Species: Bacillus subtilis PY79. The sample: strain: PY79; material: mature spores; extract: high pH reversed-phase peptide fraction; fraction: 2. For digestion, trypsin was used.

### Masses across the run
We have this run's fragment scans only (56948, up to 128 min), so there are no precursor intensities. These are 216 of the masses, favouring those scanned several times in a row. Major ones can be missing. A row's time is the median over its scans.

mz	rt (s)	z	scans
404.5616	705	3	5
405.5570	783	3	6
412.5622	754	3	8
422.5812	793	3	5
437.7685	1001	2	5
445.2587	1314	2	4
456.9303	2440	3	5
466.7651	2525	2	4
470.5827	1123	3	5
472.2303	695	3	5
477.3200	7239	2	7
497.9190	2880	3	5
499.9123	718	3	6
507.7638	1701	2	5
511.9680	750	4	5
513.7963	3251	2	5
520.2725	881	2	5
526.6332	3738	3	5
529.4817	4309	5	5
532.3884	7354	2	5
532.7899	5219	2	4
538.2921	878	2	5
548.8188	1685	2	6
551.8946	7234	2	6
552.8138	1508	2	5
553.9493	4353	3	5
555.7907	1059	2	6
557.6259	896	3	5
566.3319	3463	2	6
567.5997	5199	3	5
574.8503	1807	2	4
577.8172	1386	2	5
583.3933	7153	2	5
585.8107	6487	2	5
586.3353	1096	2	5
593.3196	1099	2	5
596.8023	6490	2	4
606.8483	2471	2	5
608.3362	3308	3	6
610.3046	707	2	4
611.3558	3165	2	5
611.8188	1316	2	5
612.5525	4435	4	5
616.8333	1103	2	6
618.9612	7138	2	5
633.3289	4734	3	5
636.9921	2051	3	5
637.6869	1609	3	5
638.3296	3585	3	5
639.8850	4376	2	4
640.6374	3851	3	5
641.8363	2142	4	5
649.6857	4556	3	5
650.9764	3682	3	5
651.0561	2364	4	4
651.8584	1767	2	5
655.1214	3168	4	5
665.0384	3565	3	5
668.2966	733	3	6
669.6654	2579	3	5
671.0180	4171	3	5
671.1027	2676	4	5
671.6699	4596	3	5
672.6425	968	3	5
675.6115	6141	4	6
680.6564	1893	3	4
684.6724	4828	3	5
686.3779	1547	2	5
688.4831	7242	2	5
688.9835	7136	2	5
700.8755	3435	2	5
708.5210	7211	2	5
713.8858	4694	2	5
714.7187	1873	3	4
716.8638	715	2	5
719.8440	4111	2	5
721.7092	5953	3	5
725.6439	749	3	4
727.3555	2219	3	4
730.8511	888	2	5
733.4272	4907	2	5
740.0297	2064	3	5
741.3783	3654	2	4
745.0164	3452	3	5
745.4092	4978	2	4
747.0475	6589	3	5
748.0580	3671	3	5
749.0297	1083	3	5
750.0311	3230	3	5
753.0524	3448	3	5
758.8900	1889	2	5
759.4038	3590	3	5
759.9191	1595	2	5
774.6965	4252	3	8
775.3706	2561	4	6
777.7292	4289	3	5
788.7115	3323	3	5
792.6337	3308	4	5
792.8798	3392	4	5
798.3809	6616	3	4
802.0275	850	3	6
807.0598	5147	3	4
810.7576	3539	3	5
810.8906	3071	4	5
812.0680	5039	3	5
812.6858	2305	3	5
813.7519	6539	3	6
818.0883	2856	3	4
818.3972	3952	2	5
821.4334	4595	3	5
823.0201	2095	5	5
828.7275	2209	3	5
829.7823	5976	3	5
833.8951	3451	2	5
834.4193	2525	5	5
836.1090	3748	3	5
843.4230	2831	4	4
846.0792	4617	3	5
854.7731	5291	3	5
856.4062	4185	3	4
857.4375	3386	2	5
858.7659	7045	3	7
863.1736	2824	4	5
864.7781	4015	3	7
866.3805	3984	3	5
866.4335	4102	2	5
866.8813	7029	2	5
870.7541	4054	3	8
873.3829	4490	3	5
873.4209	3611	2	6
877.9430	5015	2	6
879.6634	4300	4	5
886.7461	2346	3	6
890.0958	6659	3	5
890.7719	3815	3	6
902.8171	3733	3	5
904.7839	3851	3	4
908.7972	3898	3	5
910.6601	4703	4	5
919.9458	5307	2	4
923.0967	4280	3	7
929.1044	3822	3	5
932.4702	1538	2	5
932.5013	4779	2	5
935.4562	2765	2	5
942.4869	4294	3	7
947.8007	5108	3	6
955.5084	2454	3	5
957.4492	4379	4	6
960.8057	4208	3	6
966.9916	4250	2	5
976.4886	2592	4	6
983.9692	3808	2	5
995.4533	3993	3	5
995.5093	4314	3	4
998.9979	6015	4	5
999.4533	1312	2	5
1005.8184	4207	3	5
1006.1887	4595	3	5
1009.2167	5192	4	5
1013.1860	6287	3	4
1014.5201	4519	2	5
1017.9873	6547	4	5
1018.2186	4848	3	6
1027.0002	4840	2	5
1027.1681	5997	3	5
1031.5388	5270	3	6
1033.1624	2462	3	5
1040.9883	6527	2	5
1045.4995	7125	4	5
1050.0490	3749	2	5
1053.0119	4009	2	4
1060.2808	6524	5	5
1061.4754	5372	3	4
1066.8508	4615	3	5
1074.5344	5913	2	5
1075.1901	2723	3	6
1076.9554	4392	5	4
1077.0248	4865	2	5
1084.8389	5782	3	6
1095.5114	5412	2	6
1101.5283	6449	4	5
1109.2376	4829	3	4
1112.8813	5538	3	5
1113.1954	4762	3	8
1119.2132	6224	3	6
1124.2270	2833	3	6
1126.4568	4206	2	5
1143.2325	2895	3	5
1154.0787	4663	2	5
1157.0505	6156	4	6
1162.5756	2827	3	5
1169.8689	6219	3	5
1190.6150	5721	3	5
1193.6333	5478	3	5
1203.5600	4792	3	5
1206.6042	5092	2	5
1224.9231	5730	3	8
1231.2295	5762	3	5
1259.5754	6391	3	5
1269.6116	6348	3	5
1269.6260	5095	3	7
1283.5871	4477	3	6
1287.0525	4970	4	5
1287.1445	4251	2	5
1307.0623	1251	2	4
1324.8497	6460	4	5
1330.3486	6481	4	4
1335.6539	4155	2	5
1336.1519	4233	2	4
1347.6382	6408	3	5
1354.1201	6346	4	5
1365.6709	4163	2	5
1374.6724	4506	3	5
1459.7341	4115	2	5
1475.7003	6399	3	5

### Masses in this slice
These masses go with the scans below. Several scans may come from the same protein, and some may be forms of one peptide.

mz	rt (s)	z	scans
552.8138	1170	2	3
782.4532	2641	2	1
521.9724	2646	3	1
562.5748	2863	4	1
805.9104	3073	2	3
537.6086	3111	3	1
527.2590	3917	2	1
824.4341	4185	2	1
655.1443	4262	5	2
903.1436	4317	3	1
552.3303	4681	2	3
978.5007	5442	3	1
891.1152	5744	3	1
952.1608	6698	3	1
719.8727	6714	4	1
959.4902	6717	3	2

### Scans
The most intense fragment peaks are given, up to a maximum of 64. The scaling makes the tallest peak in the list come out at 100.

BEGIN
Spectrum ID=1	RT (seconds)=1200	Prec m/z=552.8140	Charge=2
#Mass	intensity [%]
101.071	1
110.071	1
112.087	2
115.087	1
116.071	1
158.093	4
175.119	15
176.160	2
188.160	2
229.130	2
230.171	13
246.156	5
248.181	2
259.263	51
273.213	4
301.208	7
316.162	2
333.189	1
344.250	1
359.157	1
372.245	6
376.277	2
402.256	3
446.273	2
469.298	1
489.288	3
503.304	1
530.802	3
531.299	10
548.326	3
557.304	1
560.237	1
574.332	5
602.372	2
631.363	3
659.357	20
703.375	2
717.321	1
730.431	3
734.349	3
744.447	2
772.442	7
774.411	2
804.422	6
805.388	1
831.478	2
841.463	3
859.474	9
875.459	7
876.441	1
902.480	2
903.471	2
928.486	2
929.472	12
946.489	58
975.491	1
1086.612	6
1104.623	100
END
What it could be:
1. (+229.16)-ATEQLSAR (prob. 99%)
Source protein: Glucokinase (glcK, P54495)
Fragment annotation:
m/z 101.07: imm(Q)
m/z 112.09: imm(R-NH3)
m/z 158.09: y1-NH3
m/z 175.12: y1
m/z 229.13: y2-NH3
m/z 230.17: cleaved tag
m/z 246.16: y2
m/z 273.21: a1
m/z 301.21: b1
m/z 316.16: y3-NH3
m/z 333.19: y3
m/z 359.16: TEQ internal
m/z 402.26: b2
m/z 446.27: y4
m/z 503.30: a3
m/z 531.30: b3
m/z 557.30: y5-NH3
m/z 574.33: y5
m/z 631.36: a4
m/z 659.36: b4
m/z 703.38: y6
m/z 744.45: a5
m/z 772.44: b5
m/z 804.42: y7
m/z 831.48: a6
m/z 841.46: b6-H2O
m/z 859.47: b6
m/z 1104.62: prec

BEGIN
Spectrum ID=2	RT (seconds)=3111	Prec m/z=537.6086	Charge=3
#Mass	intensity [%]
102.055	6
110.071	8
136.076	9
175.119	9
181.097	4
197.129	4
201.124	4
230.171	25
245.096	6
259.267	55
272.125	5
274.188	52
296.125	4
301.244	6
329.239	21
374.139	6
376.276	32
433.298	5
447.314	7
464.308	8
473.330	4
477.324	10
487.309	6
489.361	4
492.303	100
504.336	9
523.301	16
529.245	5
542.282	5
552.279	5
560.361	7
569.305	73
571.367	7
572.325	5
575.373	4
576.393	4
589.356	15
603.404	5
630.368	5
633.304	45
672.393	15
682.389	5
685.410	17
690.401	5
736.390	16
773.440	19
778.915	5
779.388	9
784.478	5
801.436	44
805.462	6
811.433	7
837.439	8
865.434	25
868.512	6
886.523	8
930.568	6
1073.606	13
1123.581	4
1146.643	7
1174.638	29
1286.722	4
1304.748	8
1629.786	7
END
What it could be:
1. (+229.16)-VYPM(+15.99)EIPM(+15.99)DVR (prob. 99%)
Source protein: Uncharacterized protein YtmB (ytmB, O34365)
Fragment annotation:
m/z 102.06: imm(E)
m/z 136.08: imm(Y)
m/z 175.12: y1
m/z 230.17: cleaved tag
m/z 274.19: y2
m/z 301.24: a1
m/z 329.24: b1
m/z 374.14: PM(+15.99)E internal
m/z 464.31: a2
m/z 492.30: b2
m/z 569.31: y5-CH4SO
m/z 589.36: b3
m/z 633.30: y5
m/z 672.39: b4-CH4SO
m/z 682.39: y6-CH4SO
m/z 736.39: b4
m/z 801.44: b5-CH4SO
m/z 811.43: y7-CH4SO
m/z 837.44: a5
m/z 865.43: b5

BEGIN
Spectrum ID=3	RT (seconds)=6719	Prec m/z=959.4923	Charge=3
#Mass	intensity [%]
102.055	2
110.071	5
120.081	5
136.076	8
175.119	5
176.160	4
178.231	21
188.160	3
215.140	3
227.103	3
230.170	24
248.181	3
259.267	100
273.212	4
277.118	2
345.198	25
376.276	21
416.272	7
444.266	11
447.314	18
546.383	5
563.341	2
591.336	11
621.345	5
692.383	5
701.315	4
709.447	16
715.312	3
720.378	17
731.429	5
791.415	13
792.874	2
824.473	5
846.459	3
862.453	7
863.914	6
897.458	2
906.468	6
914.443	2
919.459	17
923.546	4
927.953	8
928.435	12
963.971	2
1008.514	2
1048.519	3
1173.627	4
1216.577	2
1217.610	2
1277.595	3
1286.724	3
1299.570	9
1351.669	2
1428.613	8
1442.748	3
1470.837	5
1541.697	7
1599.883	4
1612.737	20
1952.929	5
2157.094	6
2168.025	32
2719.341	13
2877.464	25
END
What it could be:
1. (+229.16)-DVFEAAGENDEIALEVVDYVAK(+229.16) with a sodium ion in place of a proton (+21.982 Da); the site is not settled (prob. 90%)
Source protein: Glucokinase (glcK, P54495)
Fragment annotation:
m/z 102.06: imm(E)
m/z 120.08: imm(F)
m/z 136.08: imm(Y)
m/z 230.17: cleaved tag
m/z 277.12: FE internal
m/z 345.20: b1
m/z 376.28: y1
m/z 416.27: a2
m/z 444.27: b2
m/z 447.31: y2
m/z 546.38: y3
m/z 563.34: a3
m/z 591.34: b3
m/z 692.38: a4
m/z 709.45: y4
m/z 720.38: b4
m/z 791.42: b5
m/z 824.47: y5
m/z 862.45: b6
m/z 906.47: y14-NH3^2
m/z 923.55: y6
m/z 1048.52: b8
m/z 1277.60: b10
m/z 1428.61: b11
m/z 1541.70: b12
m/z 1599.88: y12
m/z 1612.74: b13
m/z 2157.09: y18
m/z 2168.03: b18

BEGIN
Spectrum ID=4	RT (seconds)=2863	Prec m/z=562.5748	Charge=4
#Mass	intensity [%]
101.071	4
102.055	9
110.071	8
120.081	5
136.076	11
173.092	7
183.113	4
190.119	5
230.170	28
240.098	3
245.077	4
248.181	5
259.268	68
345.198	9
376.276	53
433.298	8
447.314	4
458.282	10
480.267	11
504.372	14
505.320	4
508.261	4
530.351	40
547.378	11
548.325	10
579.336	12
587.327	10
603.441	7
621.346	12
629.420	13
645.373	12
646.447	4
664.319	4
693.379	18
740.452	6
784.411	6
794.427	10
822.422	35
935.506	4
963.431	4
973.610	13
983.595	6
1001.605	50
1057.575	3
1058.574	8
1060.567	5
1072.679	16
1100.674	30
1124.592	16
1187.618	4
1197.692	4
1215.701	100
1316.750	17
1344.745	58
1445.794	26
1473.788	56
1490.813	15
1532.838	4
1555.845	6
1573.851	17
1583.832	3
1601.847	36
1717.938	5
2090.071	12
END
What it could be: unknown

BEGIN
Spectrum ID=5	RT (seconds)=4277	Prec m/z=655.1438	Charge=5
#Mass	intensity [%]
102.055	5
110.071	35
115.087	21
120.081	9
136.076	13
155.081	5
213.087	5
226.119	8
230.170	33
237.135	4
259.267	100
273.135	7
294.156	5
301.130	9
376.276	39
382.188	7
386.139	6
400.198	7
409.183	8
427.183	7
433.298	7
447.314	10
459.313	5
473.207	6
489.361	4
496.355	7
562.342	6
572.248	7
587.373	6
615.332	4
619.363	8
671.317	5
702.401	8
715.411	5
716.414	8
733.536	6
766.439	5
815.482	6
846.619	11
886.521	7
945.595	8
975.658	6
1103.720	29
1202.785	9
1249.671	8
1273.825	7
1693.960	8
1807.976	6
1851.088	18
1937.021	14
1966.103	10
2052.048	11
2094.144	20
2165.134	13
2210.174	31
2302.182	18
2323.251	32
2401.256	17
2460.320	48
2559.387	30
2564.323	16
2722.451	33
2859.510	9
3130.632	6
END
What it could be: no peptide assigned

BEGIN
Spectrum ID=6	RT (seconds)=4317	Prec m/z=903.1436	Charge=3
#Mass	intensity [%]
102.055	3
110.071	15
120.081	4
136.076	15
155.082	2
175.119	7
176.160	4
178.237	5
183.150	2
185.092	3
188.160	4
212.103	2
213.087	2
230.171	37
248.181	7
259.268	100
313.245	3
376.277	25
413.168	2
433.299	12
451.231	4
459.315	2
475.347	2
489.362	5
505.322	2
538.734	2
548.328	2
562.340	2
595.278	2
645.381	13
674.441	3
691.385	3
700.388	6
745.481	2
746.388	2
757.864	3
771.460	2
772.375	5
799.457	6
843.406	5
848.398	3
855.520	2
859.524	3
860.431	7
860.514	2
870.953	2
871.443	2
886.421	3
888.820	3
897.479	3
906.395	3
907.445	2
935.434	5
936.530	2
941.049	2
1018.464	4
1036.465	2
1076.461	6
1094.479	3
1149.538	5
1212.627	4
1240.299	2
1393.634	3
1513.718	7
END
What it could be: none found

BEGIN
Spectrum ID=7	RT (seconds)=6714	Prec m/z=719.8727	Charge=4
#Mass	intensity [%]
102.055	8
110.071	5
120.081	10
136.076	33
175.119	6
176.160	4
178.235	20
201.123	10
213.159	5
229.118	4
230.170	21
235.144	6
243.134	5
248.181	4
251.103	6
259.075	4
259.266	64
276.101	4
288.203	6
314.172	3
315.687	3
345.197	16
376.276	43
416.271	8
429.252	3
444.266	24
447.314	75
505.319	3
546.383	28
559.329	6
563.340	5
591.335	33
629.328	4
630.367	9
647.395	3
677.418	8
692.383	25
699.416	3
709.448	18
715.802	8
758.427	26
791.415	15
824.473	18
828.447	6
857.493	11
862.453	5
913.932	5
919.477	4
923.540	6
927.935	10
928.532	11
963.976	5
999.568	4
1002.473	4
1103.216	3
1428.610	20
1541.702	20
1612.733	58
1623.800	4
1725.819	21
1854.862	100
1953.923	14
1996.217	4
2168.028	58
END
The same neutral mass as scan 3, at another charge and at about the same time. A modification may sit on another residue here, which would move the fragments between the two sites. Shared peaks include that scan's b13, b18, y1, y2, y3, y4, y5 and y6.
What it could be:
1. (+229.16)-DVFEAAGENDEIALEVVDYVAK(+229.16) and a sodium ion in place of a proton (+21.982 Da), position not fixed by the fragments (prob. 90%)
Source protein: Glucokinase (glcK, P54495)
Fragment annotation:
m/z 102.06: imm(E)
m/z 120.08: imm(F)
m/z 136.08: imm(Y)
m/z 201.12: EV-CO internal
m/z 229.12: EV internal
m/z 230.17: cleaved tag
m/z 243.13: EI internal
m/z 314.17: EIA internal
m/z 345.20: b1
m/z 376.28: y1
m/z 416.27: a2
m/z 444.27: b2
m/z 447.31: y2
m/z 546.38: y3
m/z 563.34: a3
m/z 591.34: b3
m/z 709.45: y4
m/z 791.42: b5
m/z 824.47: y5
m/z 862.45: b6
m/z 919.48: b7
m/z 923.54: y6
m/z 1428.61: b11
m/z 1541.70: b12
m/z 1612.73: b13
m/z 1725.82: b14
m/z 1854.86: b15
m/z 1953.92: b16
m/z 2168.03: b18

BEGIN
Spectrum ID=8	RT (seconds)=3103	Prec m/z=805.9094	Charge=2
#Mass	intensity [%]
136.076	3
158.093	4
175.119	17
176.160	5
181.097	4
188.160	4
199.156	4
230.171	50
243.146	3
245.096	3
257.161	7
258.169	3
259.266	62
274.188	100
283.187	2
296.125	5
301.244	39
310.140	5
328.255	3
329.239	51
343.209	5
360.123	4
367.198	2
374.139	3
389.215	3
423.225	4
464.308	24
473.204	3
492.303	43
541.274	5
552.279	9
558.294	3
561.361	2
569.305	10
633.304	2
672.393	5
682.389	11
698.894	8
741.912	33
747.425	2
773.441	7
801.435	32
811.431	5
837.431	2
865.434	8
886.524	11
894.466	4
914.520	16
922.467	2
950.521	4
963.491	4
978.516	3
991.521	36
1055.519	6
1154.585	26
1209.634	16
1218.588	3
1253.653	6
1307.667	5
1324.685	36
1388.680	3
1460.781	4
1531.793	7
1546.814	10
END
Same neutral mass as scan 2, at another charge and at about the same time. Recurring here: scan 2's b1, b2, b5, y1, y2 and y5.
What it could be:
1. (+229.16)-VYPM(+15.99)EIPM(+15.99)DVR (prob. 99%)
Source protein: Uncharacterized protein YtmB (ytmB, O34365)
Fragment annotation:
m/z 136.08: imm(Y)
m/z 158.09: y1-NH3
m/z 175.12: y1
m/z 230.17: cleaved tag
m/z 257.16: y2-NH3
m/z 274.19: y2
m/z 301.24: a1
m/z 329.24: b1
m/z 360.12: PM(+15.99)D internal
m/z 374.14: PM(+15.99)E internal
m/z 389.22: y3
m/z 464.31: a2
m/z 473.20: IPM(+15.99)D internal
m/z 492.30: b2
m/z 561.36: a3
m/z 569.31: y5-CH4SO
m/z 633.30: y5
m/z 672.39: b4-CH4SO
m/z 682.39: y6-CH4SO
m/z 801.44: b5-CH4SO
m/z 811.43: y7-CH4SO
m/z 865.43: b5
m/z 914.52: b6-CH4SO
m/z 950.52: a6
m/z 978.52: b6
m/z 1055.52: y9-CH4SO
m/z 1218.59: y10-CH4SO

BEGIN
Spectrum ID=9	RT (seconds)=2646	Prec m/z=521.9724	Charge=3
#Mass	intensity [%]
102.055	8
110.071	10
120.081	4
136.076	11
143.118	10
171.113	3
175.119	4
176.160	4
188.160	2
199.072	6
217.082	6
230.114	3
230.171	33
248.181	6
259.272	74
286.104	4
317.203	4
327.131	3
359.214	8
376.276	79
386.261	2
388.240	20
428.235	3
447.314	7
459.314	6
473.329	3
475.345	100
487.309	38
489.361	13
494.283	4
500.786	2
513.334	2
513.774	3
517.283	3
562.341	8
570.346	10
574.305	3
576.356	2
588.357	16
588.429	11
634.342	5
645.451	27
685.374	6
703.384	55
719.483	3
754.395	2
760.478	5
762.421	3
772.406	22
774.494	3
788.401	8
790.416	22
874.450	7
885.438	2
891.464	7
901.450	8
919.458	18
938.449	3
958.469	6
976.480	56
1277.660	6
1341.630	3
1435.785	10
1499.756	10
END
What it could be:
1. (+229.16)-SAVTDSEGIVK(+229.16) (prob. 99%)
Source protein: Tryptophan--tRNA ligase (trpS, P21656)
Fragment annotation:
m/z 102.06: imm(E)
m/z 143.12: AV-CO internal
m/z 171.11: AV internal
m/z 199.07: TD-H2O internal
m/z 217.08: TD internal
m/z 230.17: cleaved tag
m/z 317.20: b1
m/z 376.28: y1
m/z 388.24: b2
m/z 459.31: a3
m/z 475.35: y2
m/z 487.31: b3
m/z 570.35: b4-H2O
m/z 588.36: b4
m/z 588.43: y3
m/z 645.45: y4
m/z 685.37: b5-H2O
m/z 703.38: b5
m/z 762.42: a6
m/z 772.41: b6-H2O
m/z 774.49: y5
m/z 790.42: b6
m/z 891.46: a7
m/z 901.45: b7-H2O
m/z 919.46: b7
m/z 958.47: b8-H2O
m/z 976.48: b8

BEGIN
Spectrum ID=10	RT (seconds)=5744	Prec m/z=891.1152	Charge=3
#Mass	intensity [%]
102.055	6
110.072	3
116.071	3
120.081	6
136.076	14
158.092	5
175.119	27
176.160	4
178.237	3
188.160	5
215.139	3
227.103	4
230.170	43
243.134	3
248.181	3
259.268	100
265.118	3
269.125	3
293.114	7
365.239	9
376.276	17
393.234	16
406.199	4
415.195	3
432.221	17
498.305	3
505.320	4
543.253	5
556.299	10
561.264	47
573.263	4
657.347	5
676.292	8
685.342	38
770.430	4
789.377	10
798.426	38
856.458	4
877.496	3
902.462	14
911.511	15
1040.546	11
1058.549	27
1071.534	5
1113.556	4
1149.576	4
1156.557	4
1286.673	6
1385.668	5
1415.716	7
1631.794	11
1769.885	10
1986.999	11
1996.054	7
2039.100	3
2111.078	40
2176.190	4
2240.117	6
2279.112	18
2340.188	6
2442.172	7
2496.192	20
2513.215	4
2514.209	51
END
What it could be:
1. (+229.16)-YYELIESEELDRILDEGAER (prob. 99%)
Source protein: Tryptophan--tRNA ligase (trpS, P21656)
Fragment annotation:
m/z 102.06: imm(E)
m/z 136.08: imm(Y)
m/z 158.09: y1-NH3
m/z 175.12: y1
m/z 215.14: EL-CO internal
m/z 230.17: cleaved tag
m/z 243.13: EL internal
m/z 265.12: YE-CO internal
m/z 293.11: YE internal
m/z 365.24: a1
m/z 393.23: b1
m/z 406.20: YEL internal
m/z 415.20: y4-NH3
m/z 432.22: y4
m/z 498.31: LDRI internal
m/z 543.25: y5-H2O
m/z 556.30: b2
m/z 561.26: y5
m/z 657.35: a3
m/z 676.29: y6
m/z 685.34: b3
m/z 770.43: a4
m/z 789.38: y7
m/z 798.43: b4
m/z 902.46: y8
m/z 911.51: b5
m/z 1040.55: b6
m/z 1156.56: y10-NH3
m/z 1286.67: y11
m/z 1385.67: b9
m/z 1415.72: y12
m/z 1631.79: y14
m/z 1769.89: b12
m/z 1987.00: y17
m/z 1996.05: b14
m/z 2111.08: b15
m/z 2240.12: b16
m/z 2279.11: y19

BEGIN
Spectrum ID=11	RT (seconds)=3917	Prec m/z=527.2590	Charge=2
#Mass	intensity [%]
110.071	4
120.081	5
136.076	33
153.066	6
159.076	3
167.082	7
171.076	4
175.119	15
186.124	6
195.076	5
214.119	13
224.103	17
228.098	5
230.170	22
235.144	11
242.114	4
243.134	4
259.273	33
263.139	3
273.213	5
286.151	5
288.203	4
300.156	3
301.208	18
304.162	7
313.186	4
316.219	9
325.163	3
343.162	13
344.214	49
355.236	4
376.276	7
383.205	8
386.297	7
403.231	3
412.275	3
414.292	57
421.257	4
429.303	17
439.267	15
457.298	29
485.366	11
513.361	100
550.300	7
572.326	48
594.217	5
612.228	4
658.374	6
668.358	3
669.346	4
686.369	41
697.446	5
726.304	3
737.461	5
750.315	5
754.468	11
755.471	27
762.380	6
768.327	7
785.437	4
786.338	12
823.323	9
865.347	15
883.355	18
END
What it could be: no confident match

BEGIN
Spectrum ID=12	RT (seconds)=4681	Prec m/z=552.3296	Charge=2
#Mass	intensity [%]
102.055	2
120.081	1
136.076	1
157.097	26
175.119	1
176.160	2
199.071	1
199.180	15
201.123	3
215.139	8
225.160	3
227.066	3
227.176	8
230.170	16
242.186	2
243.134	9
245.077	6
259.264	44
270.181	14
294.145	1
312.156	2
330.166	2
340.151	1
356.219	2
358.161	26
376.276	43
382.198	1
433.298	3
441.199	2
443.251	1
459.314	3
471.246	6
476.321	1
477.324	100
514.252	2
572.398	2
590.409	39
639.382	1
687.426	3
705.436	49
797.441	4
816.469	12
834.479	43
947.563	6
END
What it could be:
1. (+42.01)-VTLSDVAK(+229.16) (prob. 35%)
2. something else (prob. 65%)
Source protein: LacI family DNA-binding transcriptional regulator (J5227_04150, A0A8I2B5Y5), if the peptide is right
Fragment annotation:
m/z 215.14: a2
m/z 230.17: cleaved tag
m/z 243.13: b2
m/z 356.22: b3
m/z 376.28: y1
m/z 443.25: b4

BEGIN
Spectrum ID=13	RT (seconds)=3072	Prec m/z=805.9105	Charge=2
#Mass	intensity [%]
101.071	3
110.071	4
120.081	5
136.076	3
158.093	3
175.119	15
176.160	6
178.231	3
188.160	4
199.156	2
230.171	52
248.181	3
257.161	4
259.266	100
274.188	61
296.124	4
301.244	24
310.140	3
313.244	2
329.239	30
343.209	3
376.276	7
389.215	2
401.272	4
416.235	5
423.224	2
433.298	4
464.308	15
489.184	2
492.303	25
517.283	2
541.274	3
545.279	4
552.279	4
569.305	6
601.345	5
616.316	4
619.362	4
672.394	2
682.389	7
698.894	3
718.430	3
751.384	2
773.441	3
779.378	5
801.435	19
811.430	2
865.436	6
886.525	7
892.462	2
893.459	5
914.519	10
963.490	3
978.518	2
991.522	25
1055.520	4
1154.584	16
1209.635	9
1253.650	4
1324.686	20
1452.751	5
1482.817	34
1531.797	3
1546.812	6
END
The same precursor as scan 8. The peaks in common include scan 8's b1, b2, b5, b6, y1, y2 and y3.
What it could be:
1. (+229.16)-VYPM(+15.99)EIPM(+15.99)DVR (prob. 99%)
Source protein: Uncharacterized protein YtmB (ytmB, O34365)
Fragment annotation:
m/z 136.08: imm(Y)
m/z 158.09: y1-NH3
m/z 175.12: y1
m/z 230.17: cleaved tag
m/z 257.16: y2-NH3
m/z 274.19: y2
m/z 301.24: a1
m/z 329.24: b1
m/z 389.22: y3
m/z 464.31: a2
m/z 492.30: b2
m/z 569.31: y5-CH4SO
m/z 672.39: b4-CH4SO
m/z 682.39: y6-CH4SO
m/z 801.44: b5-CH4SO
m/z 811.43: y7-CH4SO
m/z 865.44: b5
m/z 914.52: b6-CH4SO
m/z 978.52: b6
m/z 1055.52: y9-CH4SO
Probably mixed in: (+229.16)-ADEAYLVGEGK(+229.16)/2 at m/z 805.45, with y1 376.28, b2 416.24, y2 433.30, b3 545.28, b4 616.32, y4 619.36, y5 718.43, b5 779.38, b6 892.46

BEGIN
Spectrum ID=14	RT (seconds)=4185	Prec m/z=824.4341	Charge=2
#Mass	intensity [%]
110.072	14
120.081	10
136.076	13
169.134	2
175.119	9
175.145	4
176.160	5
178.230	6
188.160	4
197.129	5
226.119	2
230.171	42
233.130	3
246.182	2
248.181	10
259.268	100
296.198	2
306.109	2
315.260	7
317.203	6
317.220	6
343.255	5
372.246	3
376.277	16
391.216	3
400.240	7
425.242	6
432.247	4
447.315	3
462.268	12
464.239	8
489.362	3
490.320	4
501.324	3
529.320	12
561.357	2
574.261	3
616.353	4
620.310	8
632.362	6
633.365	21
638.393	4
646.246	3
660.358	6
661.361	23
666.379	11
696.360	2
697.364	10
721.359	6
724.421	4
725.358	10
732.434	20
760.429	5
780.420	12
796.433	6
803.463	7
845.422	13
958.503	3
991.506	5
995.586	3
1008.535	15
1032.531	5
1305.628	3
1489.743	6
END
What it could be:
1. (+229.16)-IASDNDILDSISR (prob. 90%)
Source protein: Uncharacterized ABC transporter ATP-binding protein YybJ (yybJ, P37494)
Fragment annotation:
m/z 175.12: y1
m/z 230.17: cleaved tag
m/z 315.26: a1
m/z 343.26: b1
m/z 462.27: y4
m/z 501.32: b3
m/z 616.35: b4
m/z 803.46: y7
m/z 845.42: b6
m/z 958.50: b7
m/z 1032.53: y9
m/z 1305.63: y12

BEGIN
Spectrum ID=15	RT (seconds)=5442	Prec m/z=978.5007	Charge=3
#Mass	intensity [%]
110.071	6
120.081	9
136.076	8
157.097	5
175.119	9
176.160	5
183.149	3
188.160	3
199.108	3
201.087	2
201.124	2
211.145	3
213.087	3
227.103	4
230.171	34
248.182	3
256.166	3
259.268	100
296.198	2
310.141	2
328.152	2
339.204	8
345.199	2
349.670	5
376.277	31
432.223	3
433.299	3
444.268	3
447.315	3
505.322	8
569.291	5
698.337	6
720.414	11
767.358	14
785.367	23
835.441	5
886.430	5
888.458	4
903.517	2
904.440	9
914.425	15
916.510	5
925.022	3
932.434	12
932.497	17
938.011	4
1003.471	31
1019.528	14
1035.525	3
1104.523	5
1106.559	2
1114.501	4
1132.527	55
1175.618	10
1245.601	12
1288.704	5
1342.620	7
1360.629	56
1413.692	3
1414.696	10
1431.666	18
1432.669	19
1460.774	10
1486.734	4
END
What it could be:
1. (+229.16)-DSHESFAELDAVIIGVSPDSQEK(+229.16) as its M+2 isotope (prob. 99%)
Source protein: Peroxiredoxin Bcp (ygaF, Q796Y8)
Fragment annotation:
m/z 110.07: imm(H)
m/z 120.08: imm(F)
m/z 157.10: GV internal
m/z 201.09: AE internal
m/z 213.09: PD internal
m/z 230.17: cleaved tag
m/z 345.20: b1
m/z 349.67: b4^2
m/z 376.28: y1
m/z 505.32: y2
m/z 569.29: b3
m/z 698.34: b4
m/z 720.41: y4
m/z 767.36: b5-H2O
m/z 785.37: b5
m/z 835.44: y5
m/z 904.44: a6
m/z 914.43: b6-H2O
m/z 932.43: b6
m/z 932.50: y6
m/z 1003.47: b7
m/z 1019.53: y7
m/z 1104.52: a8
m/z 1106.56: b19^2
m/z 1114.50: b8-H2O
m/z 1132.53: b8
m/z 1175.62: y9
m/z 1245.60: b9
m/z 1288.70: y10
m/z 1342.62: b10-H2O
m/z 1360.63: b10
m/z 1431.67: b11
m/z 1432.67: b11 13C

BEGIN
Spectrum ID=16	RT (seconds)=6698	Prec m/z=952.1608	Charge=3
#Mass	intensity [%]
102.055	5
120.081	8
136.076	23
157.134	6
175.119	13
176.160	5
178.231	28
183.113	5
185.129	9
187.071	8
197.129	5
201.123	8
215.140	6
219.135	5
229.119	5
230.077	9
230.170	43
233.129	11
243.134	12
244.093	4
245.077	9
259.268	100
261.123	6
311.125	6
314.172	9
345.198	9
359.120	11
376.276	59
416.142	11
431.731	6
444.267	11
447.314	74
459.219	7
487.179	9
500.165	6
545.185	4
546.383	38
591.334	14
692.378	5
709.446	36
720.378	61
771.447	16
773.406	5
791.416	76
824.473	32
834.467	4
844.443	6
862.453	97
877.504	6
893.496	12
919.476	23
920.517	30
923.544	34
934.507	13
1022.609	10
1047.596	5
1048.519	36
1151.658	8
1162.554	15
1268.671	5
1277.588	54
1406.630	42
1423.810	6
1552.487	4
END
Against scan 3, the neutral mass is about 21.99 Da lighter. Recurring here: scan 3's b8, b10, y1, y2, y3, y4, y5 and y6. Shifted by that mass: scan 3's b11 to 1406.63.
What it could be:
1. (+229.16)-DVFEAAGENDEIALEVVDYVAK(+229.16) (prob. 99%)
Source protein: Glucokinase (glcK, P54495)
Fragment annotation:
m/z 102.06: imm(E)
m/z 120.08: imm(F)
m/z 136.08: imm(Y)
m/z 157.13: IA-CO internal
m/z 185.13: IA internal
m/z 187.07: GE internal
m/z 201.12: EV-CO internal
m/z 215.14: EI-CO internal
m/z 229.12: EV internal
m/z 230.08: ND internal
m/z 230.17: cleaved tag
m/z 243.13: EI internal
m/z 244.09: EN internal
m/z 245.08: DE internal
m/z 314.17: EIA internal
m/z 345.20: b1
m/z 359.12: END internal
m/z 376.28: y1
m/z 416.14: GEND internal
m/z 444.27: b2
m/z 447.31: y2
m/z 546.38: y3
m/z 591.33: b3
m/z 692.38: a4
m/z 709.45: y4
m/z 720.38: b4
m/z 773.41: b5-H2O
m/z 791.42: b5
m/z 824.47: y5
m/z 844.44: b6-H2O
m/z 862.45: b6
m/z 919.48: b7
m/z 923.54: y6
m/z 1022.61: y7
m/z 1048.52: b8
m/z 1151.66: y8
m/z 1162.55: b9
m/z 1277.59: b10
m/z 1406.63: b11

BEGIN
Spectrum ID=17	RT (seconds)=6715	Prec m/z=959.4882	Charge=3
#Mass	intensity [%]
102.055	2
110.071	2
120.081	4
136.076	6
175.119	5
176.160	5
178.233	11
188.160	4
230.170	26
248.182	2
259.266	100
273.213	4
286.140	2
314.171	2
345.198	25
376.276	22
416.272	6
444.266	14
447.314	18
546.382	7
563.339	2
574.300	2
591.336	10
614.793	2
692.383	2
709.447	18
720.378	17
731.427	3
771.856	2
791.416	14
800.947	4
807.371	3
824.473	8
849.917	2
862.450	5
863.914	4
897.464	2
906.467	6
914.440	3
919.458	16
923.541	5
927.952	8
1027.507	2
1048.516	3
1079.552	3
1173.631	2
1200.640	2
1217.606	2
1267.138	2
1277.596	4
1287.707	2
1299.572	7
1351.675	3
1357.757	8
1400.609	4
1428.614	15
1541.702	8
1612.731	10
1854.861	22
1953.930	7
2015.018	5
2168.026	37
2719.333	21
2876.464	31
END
Same precursor as scan 3 and at about the same time. Recurring here: scan 3's b13, b18, y1, y2, y3, y4, y5 and y6.
What it could be:
1. (+229.16)-DVFEAAGENDEIALEVVDYVAK(+229.16) plus a sodium ion in place of a proton (+21.982 Da), site not determined (prob. 90%)
Source protein: Glucokinase (glcK, P54495)
Fragment annotation:
m/z 102.06: imm(E)
m/z 120.08: imm(F)
m/z 136.08: imm(Y)
m/z 230.17: cleaved tag
m/z 314.17: ALE internal
m/z 345.20: b1
m/z 376.28: y1
m/z 416.27: a2
m/z 444.27: b2
m/z 447.31: y2
m/z 546.38: y3
m/z 563.34: a3
m/z 591.34: b3
m/z 692.38: a4
m/z 709.45: y4
m/z 720.38: b4
m/z 791.42: b5
m/z 824.47: y5
m/z 862.45: b6
m/z 906.47: y14-NH3^2
m/z 923.54: y6
m/z 1048.52: b8
m/z 1277.60: b10
m/z 1400.61: a11
m/z 1428.61: b11
m/z 1541.70: b12
m/z 1612.73: b13
m/z 1854.86: b15
m/z 1953.93: b16
m/z 2015.02: y16
m/z 2168.03: b18
m/z 2876.46: prec

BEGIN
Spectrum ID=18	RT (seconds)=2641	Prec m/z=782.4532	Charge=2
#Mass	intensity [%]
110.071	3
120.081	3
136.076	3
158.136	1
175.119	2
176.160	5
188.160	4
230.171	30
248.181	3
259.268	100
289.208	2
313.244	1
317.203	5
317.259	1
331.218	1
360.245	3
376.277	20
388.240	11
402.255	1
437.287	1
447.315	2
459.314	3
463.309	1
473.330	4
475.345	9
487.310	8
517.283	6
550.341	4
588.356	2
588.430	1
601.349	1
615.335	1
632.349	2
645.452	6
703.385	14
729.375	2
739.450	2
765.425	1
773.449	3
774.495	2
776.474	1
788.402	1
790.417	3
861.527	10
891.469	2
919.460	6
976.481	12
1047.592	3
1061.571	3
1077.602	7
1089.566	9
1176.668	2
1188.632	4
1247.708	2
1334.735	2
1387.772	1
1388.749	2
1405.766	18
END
The same neutral mass as scan 9, in a different charge state and at about the same time. Recurring here: scan 9's b6, b7, b8, y1, y2, y3, y4 and y5.
What it could be:
1. (+229.16)-SAVTDSEGIVK(+229.16) (prob. 99%)
Source protein: Tryptophan--tRNA ligase (trpS, P21656)
Fragment annotation:
m/z 230.17: cleaved tag
m/z 289.21: a1
m/z 317.20: b1
m/z 360.25: a2
m/z 376.28: y1
m/z 388.24: b2
m/z 459.31: a3
m/z 475.35: y2
m/z 487.31: b3
m/z 588.36: b4
m/z 588.43: y3
m/z 645.45: y4
m/z 703.39: b5
m/z 773.45: prec-H2O^2
m/z 774.50: y5
m/z 790.42: b6
m/z 861.53: y6
m/z 891.47: a7
m/z 919.46: b7
m/z 976.48: b8
m/z 1061.57: a9
m/z 1077.60: y8
m/z 1089.57: b9
m/z 1176.67: y9
m/z 1188.63: b10
m/z 1247.71: y10
Probably mixed in: (+229.16)-TADGVDLSEAK(+229.16)/2 at m/z 782.44, with b2 402.26, y2 447.32, b3 517.28, y5 776.47, b6 788.40, y8 1047.59

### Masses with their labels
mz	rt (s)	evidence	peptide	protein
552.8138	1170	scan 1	(+229.16)-ATEQLSAR	glcK
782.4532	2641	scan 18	(+229.16)-SAVTDSEGIVK(+229.16)	trpS
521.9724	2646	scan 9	(+229.16)-SAVTDSEGIVK(+229.16)	trpS
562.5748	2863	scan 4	unassigned	-
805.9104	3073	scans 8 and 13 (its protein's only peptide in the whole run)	(+229.16)-VYPM(+15.99)EIPM(+15.99)DVR	ytmB (rests on one peptide)
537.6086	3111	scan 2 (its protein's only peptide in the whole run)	(+229.16)-VYPM(+15.99)EIPM(+15.99)DVR	ytmB (rests on one peptide)
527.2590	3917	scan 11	unassigned	-
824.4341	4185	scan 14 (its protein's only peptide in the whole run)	(+229.16)-IASDNDILDSISR	yybJ (rests on one peptide)
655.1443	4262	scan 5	unassigned	-
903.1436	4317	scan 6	unassigned	-
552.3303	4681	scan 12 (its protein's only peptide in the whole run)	(+42.01)-VTLSDVAK(+229.16) (only a guess)	LacI family DNA-binding transcriptional regulator (A0A8I2B5Y5), if the peptide is right (rests on one peptide)
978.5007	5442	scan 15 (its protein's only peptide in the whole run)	(+229.16)-DSHESFAELDAVIIGVSPDSQEK(+229.16) as its M+2 isotope	ygaF (rests on one peptide)
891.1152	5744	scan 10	(+229.16)-YYELIESEELDRILDEGAER	trpS
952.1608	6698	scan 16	(+229.16)-DVFEAAGENDEIALEVVDYVAK(+229.16)	glcK
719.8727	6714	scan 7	(+229.16)-DVFEAAGENDEIALEVVDYVAK(+229.16) and a sodium ion in place of a proton (+21.982 Da), position not fixed by the fragments	glcK
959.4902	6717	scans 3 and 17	(+229.16)-DVFEAAGENDEIALEVVDYVAK(+229.16) with a sodium ion in place of a proton (+21.982 Da) (unlocalised)	glcK

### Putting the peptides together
- Scans 1, 3, 7, 16 and 17: 2 peptides of Glucokinase (glcK, P54495). These scans cover residues 211-240 of its 321 residues.
- Scans 9, 10 and 18: 2 peptides of Tryptophan--tRNA ligase (trpS, P21656). These scans cover residues 220-230 and 288-307 of its 330 residues.